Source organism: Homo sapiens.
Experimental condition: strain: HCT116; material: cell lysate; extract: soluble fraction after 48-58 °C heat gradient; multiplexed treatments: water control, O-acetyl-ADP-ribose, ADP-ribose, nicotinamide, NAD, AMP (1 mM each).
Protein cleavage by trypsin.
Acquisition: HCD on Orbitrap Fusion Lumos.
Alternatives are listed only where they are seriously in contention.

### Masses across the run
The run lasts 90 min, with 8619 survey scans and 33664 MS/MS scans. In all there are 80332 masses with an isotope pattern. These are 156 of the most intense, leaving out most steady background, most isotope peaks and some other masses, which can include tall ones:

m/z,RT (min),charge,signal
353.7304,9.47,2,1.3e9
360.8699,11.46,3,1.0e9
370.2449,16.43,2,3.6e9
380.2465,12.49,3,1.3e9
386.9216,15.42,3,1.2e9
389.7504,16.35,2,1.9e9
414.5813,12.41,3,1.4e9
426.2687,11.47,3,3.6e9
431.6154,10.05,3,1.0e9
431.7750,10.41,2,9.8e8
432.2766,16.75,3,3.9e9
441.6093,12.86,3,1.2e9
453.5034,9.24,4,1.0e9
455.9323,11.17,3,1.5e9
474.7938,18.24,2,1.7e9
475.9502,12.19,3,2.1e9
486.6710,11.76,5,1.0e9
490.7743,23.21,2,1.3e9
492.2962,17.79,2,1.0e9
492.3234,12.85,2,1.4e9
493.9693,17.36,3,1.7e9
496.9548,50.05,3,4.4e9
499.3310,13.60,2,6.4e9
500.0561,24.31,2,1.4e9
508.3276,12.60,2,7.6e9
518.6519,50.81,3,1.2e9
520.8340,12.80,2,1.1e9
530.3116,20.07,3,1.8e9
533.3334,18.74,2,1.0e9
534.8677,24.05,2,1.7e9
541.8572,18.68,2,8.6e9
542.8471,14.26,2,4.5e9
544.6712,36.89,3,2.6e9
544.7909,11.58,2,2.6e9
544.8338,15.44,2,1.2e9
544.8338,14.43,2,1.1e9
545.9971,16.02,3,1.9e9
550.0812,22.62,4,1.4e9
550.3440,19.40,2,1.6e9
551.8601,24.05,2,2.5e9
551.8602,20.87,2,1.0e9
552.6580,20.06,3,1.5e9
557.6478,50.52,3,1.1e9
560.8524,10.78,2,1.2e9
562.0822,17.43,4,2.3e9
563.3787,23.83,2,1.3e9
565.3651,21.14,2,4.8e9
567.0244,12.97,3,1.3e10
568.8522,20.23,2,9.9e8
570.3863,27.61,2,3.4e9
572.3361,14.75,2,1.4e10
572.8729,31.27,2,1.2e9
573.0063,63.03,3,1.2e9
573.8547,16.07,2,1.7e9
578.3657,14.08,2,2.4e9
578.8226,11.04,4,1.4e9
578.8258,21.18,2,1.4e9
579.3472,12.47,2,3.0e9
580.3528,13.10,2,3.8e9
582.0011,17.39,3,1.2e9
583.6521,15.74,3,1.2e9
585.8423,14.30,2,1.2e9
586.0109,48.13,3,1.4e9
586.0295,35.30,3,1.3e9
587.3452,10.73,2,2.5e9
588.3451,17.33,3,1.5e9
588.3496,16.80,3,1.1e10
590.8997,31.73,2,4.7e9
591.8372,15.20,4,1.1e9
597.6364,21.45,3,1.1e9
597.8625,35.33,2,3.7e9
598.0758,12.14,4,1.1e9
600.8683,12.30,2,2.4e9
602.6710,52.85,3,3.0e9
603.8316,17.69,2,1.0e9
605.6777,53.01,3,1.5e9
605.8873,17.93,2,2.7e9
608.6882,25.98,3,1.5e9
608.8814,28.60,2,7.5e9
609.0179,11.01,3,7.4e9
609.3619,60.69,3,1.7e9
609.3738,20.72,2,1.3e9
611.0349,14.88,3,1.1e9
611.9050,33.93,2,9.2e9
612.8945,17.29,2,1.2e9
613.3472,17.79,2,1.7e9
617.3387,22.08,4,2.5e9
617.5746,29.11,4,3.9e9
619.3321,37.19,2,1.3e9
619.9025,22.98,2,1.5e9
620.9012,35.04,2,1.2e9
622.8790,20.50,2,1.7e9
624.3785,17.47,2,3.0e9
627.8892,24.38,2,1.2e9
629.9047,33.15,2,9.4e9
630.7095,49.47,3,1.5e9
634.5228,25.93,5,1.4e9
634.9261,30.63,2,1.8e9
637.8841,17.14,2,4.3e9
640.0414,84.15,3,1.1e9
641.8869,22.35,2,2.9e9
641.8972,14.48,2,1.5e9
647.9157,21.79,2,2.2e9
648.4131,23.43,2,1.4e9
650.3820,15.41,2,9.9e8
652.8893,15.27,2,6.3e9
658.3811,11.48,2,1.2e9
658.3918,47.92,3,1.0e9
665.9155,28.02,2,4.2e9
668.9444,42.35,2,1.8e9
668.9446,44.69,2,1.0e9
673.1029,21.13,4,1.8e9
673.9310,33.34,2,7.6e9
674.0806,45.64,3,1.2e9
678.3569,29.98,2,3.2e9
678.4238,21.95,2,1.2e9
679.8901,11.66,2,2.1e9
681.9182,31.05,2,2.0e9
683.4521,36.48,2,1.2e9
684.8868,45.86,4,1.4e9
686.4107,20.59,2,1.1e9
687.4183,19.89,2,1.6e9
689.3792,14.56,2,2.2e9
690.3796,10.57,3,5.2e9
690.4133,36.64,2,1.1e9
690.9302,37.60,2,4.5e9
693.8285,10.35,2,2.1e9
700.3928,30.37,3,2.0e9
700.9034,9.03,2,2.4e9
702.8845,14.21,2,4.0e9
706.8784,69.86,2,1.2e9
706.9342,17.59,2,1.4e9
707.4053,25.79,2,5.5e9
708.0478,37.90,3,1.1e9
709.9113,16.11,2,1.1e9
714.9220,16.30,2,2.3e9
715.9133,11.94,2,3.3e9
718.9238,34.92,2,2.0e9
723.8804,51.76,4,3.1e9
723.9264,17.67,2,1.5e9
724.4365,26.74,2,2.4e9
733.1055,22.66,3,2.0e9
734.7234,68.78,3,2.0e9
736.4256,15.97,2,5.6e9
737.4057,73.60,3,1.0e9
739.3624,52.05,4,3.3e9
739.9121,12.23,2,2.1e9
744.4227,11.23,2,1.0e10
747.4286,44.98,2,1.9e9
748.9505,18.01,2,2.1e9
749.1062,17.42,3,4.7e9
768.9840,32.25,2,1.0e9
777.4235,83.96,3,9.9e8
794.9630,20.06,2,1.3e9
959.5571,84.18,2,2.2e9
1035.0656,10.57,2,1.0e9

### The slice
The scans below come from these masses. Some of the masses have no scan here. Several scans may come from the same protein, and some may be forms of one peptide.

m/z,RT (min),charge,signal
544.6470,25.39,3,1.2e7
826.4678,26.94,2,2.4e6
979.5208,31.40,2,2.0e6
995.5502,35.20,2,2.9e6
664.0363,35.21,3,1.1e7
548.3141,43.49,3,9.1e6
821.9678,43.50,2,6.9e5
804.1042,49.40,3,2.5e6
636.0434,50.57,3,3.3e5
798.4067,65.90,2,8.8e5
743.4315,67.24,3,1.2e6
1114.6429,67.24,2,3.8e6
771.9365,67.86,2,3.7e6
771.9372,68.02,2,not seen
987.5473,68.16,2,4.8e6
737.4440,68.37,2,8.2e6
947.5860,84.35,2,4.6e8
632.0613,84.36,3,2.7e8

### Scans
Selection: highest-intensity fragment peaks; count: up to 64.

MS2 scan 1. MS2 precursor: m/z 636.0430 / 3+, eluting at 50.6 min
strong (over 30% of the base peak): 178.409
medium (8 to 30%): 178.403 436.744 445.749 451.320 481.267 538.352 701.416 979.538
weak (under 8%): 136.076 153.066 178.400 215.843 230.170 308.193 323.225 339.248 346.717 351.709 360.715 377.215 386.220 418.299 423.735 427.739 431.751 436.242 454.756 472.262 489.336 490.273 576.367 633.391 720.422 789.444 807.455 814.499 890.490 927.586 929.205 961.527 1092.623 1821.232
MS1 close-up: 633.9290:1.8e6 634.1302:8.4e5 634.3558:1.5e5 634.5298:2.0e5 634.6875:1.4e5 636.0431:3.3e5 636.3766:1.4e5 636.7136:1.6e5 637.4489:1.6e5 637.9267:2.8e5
Identified fragments:
y1 451.320
y2 538.352
y3 701.416
y4 814.499
y5 927.586
b1 418.299
b2 489.336
b3 576.367
b4 633.391
b5 720.422
b6 807.455
b8 979.538
b9 1092.623
b6-18 789.444
b7-18 890.490
b8-18 961.527
imm(Y) 136.076
Possible peptides: {"[+304.2071]-IASGSSTALLYSK[+304.2071]": "99%"}
From: E3 ubiquitin-protein ligase TRIM33 (TRIM33, Q9UPN9)

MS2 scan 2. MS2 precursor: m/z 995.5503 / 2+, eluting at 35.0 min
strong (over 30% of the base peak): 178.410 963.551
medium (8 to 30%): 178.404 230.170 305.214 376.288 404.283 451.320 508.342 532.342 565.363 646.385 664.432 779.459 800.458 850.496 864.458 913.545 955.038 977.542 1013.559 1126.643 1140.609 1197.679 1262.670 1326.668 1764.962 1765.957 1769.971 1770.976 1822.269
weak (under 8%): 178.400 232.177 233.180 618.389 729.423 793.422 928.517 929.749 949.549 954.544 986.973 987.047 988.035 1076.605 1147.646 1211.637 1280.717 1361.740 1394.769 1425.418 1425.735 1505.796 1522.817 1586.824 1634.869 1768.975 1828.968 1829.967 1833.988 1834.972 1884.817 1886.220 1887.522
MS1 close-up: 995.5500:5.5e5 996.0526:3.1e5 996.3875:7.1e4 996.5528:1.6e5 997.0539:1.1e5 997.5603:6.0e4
Identified fragments:
y1 451.320
y2 508.342
y3 565.363
y4 664.432
y5 779.459
y6 850.496
y7 1013.559
y8 1126.643
y9 1197.679
y12 1586.824
b1 404.283
b2 532.342
b3 646.385
b4 793.422
b5 864.458
b6 977.542
b7 1140.609
b8 1211.637
b9 1326.668
b10 1425.735
y10-64 1280.717
y11-64 1394.769
y12-64 1522.817
b4-64 729.423
b5-64 800.458
b6-64 913.545
b7-64 1076.605
b8-64 1147.646
b9-64 1262.670
b10-64 1361.740
a1 376.288
a3 618.389
a6 949.549
p-64(2+) 963.551
cleaved tag 305.214
Possible peptides: {"[+304.2071]-VQNM[+15.9949]ALYADVGGK[+304.2071]": "99%"}
From: Translocon-associated protein subunit delta (SSR4, P51571)

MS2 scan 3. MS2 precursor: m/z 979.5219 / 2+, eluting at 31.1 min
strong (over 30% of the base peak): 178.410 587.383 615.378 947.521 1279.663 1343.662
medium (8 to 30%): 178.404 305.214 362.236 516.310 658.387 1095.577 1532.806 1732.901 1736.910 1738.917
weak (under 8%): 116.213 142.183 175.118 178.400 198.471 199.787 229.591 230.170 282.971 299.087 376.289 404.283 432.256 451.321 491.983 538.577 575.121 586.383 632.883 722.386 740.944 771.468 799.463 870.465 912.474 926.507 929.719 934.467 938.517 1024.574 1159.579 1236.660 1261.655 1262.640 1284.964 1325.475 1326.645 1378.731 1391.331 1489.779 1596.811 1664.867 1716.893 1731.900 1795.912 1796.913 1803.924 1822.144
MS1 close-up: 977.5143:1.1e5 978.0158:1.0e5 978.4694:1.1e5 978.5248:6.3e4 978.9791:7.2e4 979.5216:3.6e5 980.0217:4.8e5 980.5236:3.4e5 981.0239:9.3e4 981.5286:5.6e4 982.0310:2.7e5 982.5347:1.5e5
Identified fragments:
y1 175.118
y6 722.386
y8 934.467
y10 1159.579
y12 1343.662
y15 1596.811
b1 362.236
b3 516.310
b4 615.378
b6 799.463
b8 1024.574
b10 1236.660
y6-64 658.387
y8-64 870.465
y10-64 1095.577
y12-64 1279.663
y12-17 1326.645
y13-64 1378.731
y15-64 1532.806
a4 587.383
a6 771.468
p-64(2+) 947.521
cleaved tag 305.214
Possible peptides: {"[+304.2071]-GPGVPSPQPDVTM[+15.9949]LSR": "80%", "anything else": "20%"}
From: Biogenesis of lysosome-related organelles complex 1 subunit 1 (BLOC1S1, P78537), if the peptide is right

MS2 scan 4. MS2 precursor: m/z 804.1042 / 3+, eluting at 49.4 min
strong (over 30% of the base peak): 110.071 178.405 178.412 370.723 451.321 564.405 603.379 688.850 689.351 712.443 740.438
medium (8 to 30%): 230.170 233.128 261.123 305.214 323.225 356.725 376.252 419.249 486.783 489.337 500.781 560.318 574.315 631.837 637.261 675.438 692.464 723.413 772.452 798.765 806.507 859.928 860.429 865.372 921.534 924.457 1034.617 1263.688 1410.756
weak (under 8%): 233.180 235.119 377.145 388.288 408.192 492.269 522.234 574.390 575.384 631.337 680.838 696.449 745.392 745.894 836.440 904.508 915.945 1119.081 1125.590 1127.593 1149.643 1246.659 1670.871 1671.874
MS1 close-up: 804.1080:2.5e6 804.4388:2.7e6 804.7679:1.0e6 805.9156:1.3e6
Identified fragments:
y1 451.321
y2 564.405
y3 692.464
y4 806.507
y5 921.534
y6 1034.617
y7 1149.643
y8 1263.688
y9 1410.756
y11 1670.871
b1 376.252
b2 489.337
b3 603.379
b4 740.438
b4(2+) 370.723
b5(2+) 419.249
b6(2+) 500.781
b7(2+) 574.315
b8(2+) 631.337
b9(2+) 688.850
b10(2+) 745.392
b12(2+) 859.928
y3-17 675.438
y5-17 904.508
y8-17 1246.659
b4-17 723.413
b6-17(2+) 492.269
a3 575.384
a4 712.443
int(PY-28) 233.128
int(HP) 235.119
int(PY) 261.123
int(FND) 377.145
int(PYF) 408.192
int(PYFN) 522.234
int(PYFND) 637.261
imm(H) 110.071
cleaved tag 305.214
b8(2+) 13C 631.837
b9(2+) 13C 689.351
b10(2+) 13C 745.894
b12(2+) 13C 860.429
y11 13C 1671.874
Possible peptides: {"[+304.2071]-ALNHPYFNDLDNQIK[+304.2071]": "99%"}
From: Cyclin-dependent kinase 1 (CDK1, P06493)

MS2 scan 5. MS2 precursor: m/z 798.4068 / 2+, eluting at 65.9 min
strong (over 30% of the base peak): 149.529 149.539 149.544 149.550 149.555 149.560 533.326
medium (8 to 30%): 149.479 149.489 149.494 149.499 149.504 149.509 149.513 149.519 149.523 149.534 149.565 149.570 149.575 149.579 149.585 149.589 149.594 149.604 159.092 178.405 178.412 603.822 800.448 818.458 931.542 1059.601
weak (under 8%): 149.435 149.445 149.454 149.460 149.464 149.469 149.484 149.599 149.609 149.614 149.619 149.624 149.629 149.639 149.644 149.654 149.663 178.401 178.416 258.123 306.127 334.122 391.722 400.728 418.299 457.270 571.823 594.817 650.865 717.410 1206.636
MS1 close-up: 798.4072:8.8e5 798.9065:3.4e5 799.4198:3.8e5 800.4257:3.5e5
Identified fragments:
b1 418.299
b2 533.326
b4 717.410
b5 818.458
b6 931.542
b7 1059.601
b8 1206.636
b5-18 800.448
imm(W) 159.092
Possible peptides: {"[+304.2071]-IDPSTLQM[+15.9949]WAN": "85%", "anything else": "15%"}
From: UDP-N-acetylglucosamine--peptide N-acetylglucosaminyltransferase 110 kDa subunit (OGT, O15294)

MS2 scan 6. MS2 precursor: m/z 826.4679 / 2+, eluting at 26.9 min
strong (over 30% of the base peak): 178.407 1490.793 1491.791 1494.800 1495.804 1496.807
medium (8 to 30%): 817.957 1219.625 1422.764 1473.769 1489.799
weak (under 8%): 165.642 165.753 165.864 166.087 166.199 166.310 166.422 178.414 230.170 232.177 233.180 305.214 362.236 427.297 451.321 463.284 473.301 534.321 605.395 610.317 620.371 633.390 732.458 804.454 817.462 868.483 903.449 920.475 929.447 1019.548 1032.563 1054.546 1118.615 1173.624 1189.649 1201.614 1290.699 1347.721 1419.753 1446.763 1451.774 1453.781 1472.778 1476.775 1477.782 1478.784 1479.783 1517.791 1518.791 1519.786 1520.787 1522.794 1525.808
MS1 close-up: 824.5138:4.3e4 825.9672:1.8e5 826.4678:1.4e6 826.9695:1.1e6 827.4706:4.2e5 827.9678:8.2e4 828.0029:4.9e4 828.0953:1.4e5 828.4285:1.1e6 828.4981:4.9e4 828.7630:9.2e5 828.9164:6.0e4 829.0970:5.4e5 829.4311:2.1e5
Identified fragments:
y1 451.321
y5 920.475
y6 1019.548
y7 1118.615
y8 1189.649
y9 1290.699
b1 362.236
b2 463.284
b3 534.321
b4 633.390
b5 732.458
b8 1054.546
b9 1201.614
y5-17 903.449
a4 605.395
a9 1173.624
p-18(2+) 817.462
p-17(2+) 817.957
cleaved tag 305.214
Possible peptides: {"[+304.2071]-GTAVVNGEFK[+304.2071] with a sodium ion in place of a proton (+21.982 Da) (unlocalised)": "40%", "anything else": "60%"}
From: Thioredoxin-dependent peroxide reductase, mitochondrial (PRDX3, P30048), if the peptide is right

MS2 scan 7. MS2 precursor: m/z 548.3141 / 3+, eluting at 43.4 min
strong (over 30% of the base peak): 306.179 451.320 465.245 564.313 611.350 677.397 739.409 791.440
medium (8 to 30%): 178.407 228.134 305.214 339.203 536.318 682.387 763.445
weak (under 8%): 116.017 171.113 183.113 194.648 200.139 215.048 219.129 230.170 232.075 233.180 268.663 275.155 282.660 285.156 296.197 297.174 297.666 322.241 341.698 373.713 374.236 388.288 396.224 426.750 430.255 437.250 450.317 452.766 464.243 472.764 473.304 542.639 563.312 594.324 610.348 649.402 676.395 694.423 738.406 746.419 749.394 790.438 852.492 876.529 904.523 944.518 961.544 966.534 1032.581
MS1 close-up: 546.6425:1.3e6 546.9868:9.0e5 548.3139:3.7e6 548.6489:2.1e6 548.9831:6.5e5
Identified fragments:
y1 451.320
y2 611.350
y2(2+) 306.179
y3 682.387
y3(2+) 341.698
y4 739.409
y5 852.492
y5(2+) 426.750
y6 966.534
b1 465.245
b2 564.313
b3 677.397
b4 791.440
b5 904.523
b6 961.544
b7 1032.581
y2-17 594.324
y2-17(2+) 297.666
b6-17 944.518
a1 437.250
a2 536.318
a3 649.402
a4 763.445
a5 876.529
p-17(3+) 542.639
int(IG) 171.113
int(LN-28) 200.139
int(LN) 228.134
int(AC[+57.0215]) 232.075
int(NIG) 285.156
cleaved tag 305.214
Possible peptides: {"[+304.2071]-C[+57.0215]VLNIGAC[+57.0215]K[+304.2071]": "99%"}
From: Peptidyl-prolyl cis-trans isomerase D (PPID, Q08752)

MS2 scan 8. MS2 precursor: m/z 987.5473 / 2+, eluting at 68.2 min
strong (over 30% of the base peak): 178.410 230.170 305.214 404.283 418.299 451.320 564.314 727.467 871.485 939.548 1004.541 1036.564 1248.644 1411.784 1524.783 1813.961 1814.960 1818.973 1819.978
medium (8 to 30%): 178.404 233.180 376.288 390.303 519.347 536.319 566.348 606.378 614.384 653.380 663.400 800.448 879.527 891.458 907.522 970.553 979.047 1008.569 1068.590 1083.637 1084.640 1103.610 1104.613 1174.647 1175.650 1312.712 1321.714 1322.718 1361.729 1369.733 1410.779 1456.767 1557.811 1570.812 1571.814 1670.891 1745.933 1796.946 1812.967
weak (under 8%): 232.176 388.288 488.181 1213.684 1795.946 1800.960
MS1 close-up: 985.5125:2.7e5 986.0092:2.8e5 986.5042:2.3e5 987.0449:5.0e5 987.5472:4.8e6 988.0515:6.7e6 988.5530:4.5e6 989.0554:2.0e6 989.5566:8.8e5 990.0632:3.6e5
Identified fragments:
y1 451.320
y2 566.348
y3 653.380
y4 800.448
y5 871.485
y6 970.553
y7 1083.637
y10 1410.779
y11 1570.812
b1 404.283
b2 564.314
b5 891.458
b6 1004.541
b7 1103.610
b8 1174.647
b9 1321.714
a1 376.288
a2 536.319
int(C[+57.0215]PTE) 488.181
cleaved tag 305.214
y7 13C 1084.640
b7 13C 1104.613
b9 13C 1322.718
Possible peptides: {"[+304.2071]-VC[+57.0215]PTEIVAFSDK[+304.2071]": "99%"}
From: Thioredoxin-dependent peroxide reductase, mitochondrial (PRDX3, P30048)

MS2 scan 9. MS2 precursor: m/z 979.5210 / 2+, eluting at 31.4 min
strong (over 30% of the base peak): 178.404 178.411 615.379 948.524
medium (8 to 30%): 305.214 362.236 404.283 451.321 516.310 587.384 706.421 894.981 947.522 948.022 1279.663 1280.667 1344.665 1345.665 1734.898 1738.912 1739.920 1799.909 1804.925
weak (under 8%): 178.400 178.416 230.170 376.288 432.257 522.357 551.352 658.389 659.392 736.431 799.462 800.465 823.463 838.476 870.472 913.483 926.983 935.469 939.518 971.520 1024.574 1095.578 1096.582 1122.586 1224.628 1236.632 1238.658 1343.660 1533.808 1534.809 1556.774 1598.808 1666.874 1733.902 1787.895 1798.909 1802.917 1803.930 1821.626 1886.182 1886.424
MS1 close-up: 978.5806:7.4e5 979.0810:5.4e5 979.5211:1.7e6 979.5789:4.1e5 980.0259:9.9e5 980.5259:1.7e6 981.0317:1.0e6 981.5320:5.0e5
Identified fragments:
y12 1343.660
b1 362.236
b3 516.310
b4 615.379
b6 799.462
b8 1024.574
y6-64 658.389
y8-64 870.472
y10-64 1095.578
y12-64 1279.663
a4 587.384
p-64(2+) 947.522
cleaved tag 305.214
b6 13C 800.465
p-64(2+) 13C 948.022
Possible peptides: {"[+304.2071]-GPGVPSPQPDVTM[+15.9949]LSR": "70%", "anything else": "30%"}
From: Biogenesis of lysosome-related organelles complex 1 subunit 1 (BLOC1S1, P78537), if the peptide is right

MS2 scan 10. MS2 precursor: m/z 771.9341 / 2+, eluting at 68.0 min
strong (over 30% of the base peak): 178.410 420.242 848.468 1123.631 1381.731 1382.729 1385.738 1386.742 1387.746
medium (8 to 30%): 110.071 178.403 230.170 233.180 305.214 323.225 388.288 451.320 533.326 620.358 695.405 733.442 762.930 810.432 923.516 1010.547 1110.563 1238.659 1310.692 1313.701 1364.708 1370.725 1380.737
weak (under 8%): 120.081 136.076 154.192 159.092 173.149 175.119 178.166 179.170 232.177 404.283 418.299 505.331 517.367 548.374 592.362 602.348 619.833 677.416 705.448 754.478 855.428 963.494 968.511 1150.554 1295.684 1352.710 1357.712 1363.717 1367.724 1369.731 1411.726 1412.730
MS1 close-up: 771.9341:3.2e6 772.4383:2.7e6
Identified fragments:
y1 451.320
y3 695.405
y4 810.432
y5 923.516
y6 1010.547
y7 1123.631
b1 420.242
b2 533.326
b3 620.358
b4 733.442
b5 848.468
b3-18 602.348
a2 505.331
a3 592.362
a4 705.448
p-18(2+) 762.930
imm(F) 120.081
cleaved tag 305.214
Possible peptides: {"[+304.2071]-DLSLDD[-18.0106]FK[+304.2071]": "45%", "anything else": "55%"}
From: Thioredoxin-dependent peroxide reductase, mitochondrial (PRDX3, P30048), if the peptide is right

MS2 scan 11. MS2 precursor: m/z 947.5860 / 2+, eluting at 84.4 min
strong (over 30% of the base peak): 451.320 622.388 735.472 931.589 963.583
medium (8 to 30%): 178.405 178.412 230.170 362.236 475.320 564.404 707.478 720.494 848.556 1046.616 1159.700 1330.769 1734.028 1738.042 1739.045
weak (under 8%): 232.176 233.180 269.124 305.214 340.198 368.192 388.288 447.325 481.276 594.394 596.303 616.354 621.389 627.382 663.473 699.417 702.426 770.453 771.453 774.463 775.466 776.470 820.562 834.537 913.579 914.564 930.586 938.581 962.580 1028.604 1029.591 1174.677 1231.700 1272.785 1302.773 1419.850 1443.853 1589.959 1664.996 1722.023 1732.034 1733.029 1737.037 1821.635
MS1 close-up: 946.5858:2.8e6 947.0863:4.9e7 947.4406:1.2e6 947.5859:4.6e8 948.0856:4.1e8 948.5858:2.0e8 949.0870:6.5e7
Identified fragments:
y1 451.320
y2 564.404
y3 663.473
y4 720.494
y5 834.537
y6 931.589
y7 1046.616
y8 1159.700
y9 1272.785
y10 1419.850
b1 362.236
b2 475.320
b3 622.388
b4 735.472
b5 848.556
b6 963.583
b8 1174.677
b9 1231.700
b10 1330.769
b11 1443.853
y6-17 914.564
y7-18 1028.604
y7-17 1029.591
a2 447.325
a3 594.394
a4 707.478
a5 820.562
a10 1302.773
p-18(2+) 938.581
int(PNG) 269.124
int(PNGV) 368.192
int(PNGVI) 481.276
cleaved tag 305.214
Possible peptides: {"[+304.2071]-GLFIIDPNGVIK[+304.2071]": "99%"}
From: Thioredoxin-dependent peroxide reductase, mitochondrial (PRDX3, P30048)

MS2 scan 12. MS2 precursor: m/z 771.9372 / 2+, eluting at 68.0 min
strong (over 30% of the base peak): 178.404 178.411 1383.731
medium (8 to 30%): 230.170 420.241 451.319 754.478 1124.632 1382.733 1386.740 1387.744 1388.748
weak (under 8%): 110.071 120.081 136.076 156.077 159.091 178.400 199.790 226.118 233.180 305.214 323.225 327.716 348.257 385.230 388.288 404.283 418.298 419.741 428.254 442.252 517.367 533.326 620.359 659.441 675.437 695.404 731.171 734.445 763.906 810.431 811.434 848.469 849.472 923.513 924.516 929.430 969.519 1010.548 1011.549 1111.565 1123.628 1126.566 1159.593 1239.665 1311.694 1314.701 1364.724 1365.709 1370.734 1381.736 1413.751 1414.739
Identified fragments:
y1 451.319
y3 695.404
y4 810.431
y5 923.513
y6 1010.548
y7 1123.628
b1 420.241
b2 533.326
b3 620.359
b5 848.469
imm(F) 120.081
cleaved tag 305.214
Possible peptides: {"[+304.2071]-DLSLDD[-18.0106]FK[+304.2071]": "40%", "anything else": "60%"}
From: Thioredoxin-dependent peroxide reductase, mitochondrial (PRDX3, P30048), if the peptide is right

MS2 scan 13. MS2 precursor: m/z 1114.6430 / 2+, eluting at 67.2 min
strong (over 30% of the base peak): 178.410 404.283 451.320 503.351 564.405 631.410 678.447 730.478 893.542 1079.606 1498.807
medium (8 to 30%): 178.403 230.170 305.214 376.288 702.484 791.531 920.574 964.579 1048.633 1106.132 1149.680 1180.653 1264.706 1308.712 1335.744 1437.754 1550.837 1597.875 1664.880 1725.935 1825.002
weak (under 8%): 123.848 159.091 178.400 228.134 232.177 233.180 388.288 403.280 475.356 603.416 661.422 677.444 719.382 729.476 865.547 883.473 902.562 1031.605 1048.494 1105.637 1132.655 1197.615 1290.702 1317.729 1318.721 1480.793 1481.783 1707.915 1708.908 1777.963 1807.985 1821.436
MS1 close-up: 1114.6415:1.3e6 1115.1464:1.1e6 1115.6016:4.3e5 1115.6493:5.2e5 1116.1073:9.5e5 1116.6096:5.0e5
Identified fragments:
y1 451.320
y2 564.405
y3 678.447
y4 791.531
y5 920.574
y6 1048.633
y7 1149.680
y8 1264.706
y9 1335.744
y10 1498.807
y11 1597.875
y12 1725.935
y13 1825.002
b1 404.283
b2 503.351
b3 631.410
b4 730.478
b5 893.542
b6 964.579
b7 1079.606
b8 1180.653
b9 1308.712
b10 1437.754
b11 1550.837
b12 1664.880
b13 1777.963
y3-17 661.422
y5-18 902.562
y6-17 1031.605
y7-17 1132.655
y9-18 1317.729
y9-17 1318.721
y10-18 1480.793
y10-17 1481.783
y12-18 1707.915
y12-17 1708.908
y13-17 1807.985
b9-18 1290.702
a1 376.288
a2 475.356
a3 603.416
a4 702.484
a5 865.547
p-18(2+) 1105.637
p-17(2+) 1106.132
int(VQ) 228.134
cleaved tag 305.214
Possible peptides: {"[+304.2071]-VVQVYADTQEINLK[+304.2071]": "99%"}
From: E3 ubiquitin-protein ligase TRIM33 (TRIM33, Q9UPN9)

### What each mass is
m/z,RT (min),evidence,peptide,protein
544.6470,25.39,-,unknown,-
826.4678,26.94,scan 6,[+304.2071]-GTAVVNGEFK[+304.2071] with a sodium ion in place of a proton (+21.982 Da); the site is not settled (only a guess),"PRDX3, if the peptide is right"
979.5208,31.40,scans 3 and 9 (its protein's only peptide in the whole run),[+304.2071]-GPGVPSPQPDVTM[+15.9949]LSR (uncertain),"BLOC1S1, if the peptide is right (rests on one peptide)"
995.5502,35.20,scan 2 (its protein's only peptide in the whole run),[+304.2071]-VQNM[+15.9949]ALYADVGGK[+304.2071],SSR4 (rests on one peptide)
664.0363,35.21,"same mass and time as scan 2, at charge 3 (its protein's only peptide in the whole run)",[+304.2071]-VQNM[+15.9949]ALYADVGGK[+304.2071],SSR4 (rests on one peptide)
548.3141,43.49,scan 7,[+304.2071]-C[+57.0215]VLNIGAC[+57.0215]K[+304.2071],PPID
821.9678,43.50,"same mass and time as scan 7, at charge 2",[+304.2071]-C[+57.0215]VLNIGAC[+57.0215]K[+304.2071],PPID
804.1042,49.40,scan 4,[+304.2071]-ALNHPYFNDLDNQIK[+304.2071],CDK1
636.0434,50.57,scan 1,[+304.2071]-IASGSSTALLYSK[+304.2071],TRIM33
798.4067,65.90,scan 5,[+304.2071]-IDPSTLQM[+15.9949]WAN,OGT
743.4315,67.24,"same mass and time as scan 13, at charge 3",[+304.2071]-VVQVYADTQEINLK[+304.2071],TRIM33
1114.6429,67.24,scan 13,[+304.2071]-VVQVYADTQEINLK[+304.2071],TRIM33
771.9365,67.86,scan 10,[+304.2071]-DLSLDD[-18.0106]FK[+304.2071] (only a guess),"PRDX3, if the peptide is right"
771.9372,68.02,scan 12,[+304.2071]-DLSLDD[-18.0106]FK[+304.2071] (only a guess),"PRDX3, if the peptide is right"
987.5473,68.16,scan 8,[+304.2071]-VC[+57.0215]PTEIVAFSDK[+304.2071],PRDX3
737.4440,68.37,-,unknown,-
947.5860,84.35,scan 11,[+304.2071]-GLFIIDPNGVIK[+304.2071],PRDX3
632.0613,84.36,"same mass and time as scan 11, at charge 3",[+304.2071]-GLFIIDPNGVIK[+304.2071],PRDX3

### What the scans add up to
- Scans 1 and 13: 2 peptides of E3 ubiquitin-protein ligase TRIM33 (TRIM33, Q9UPN9). These scans cover residues 420-432 and 1044-1057 of its 1127 residues.
- Scans 8 and 11: 2 peptides of Thioredoxin-dependent peroxide reductase, mitochondrial (PRDX3, P30048). These scans cover residues 107-118 and 185-196 of its 256 residues. Scans 6, 10 and 12 may belong here too.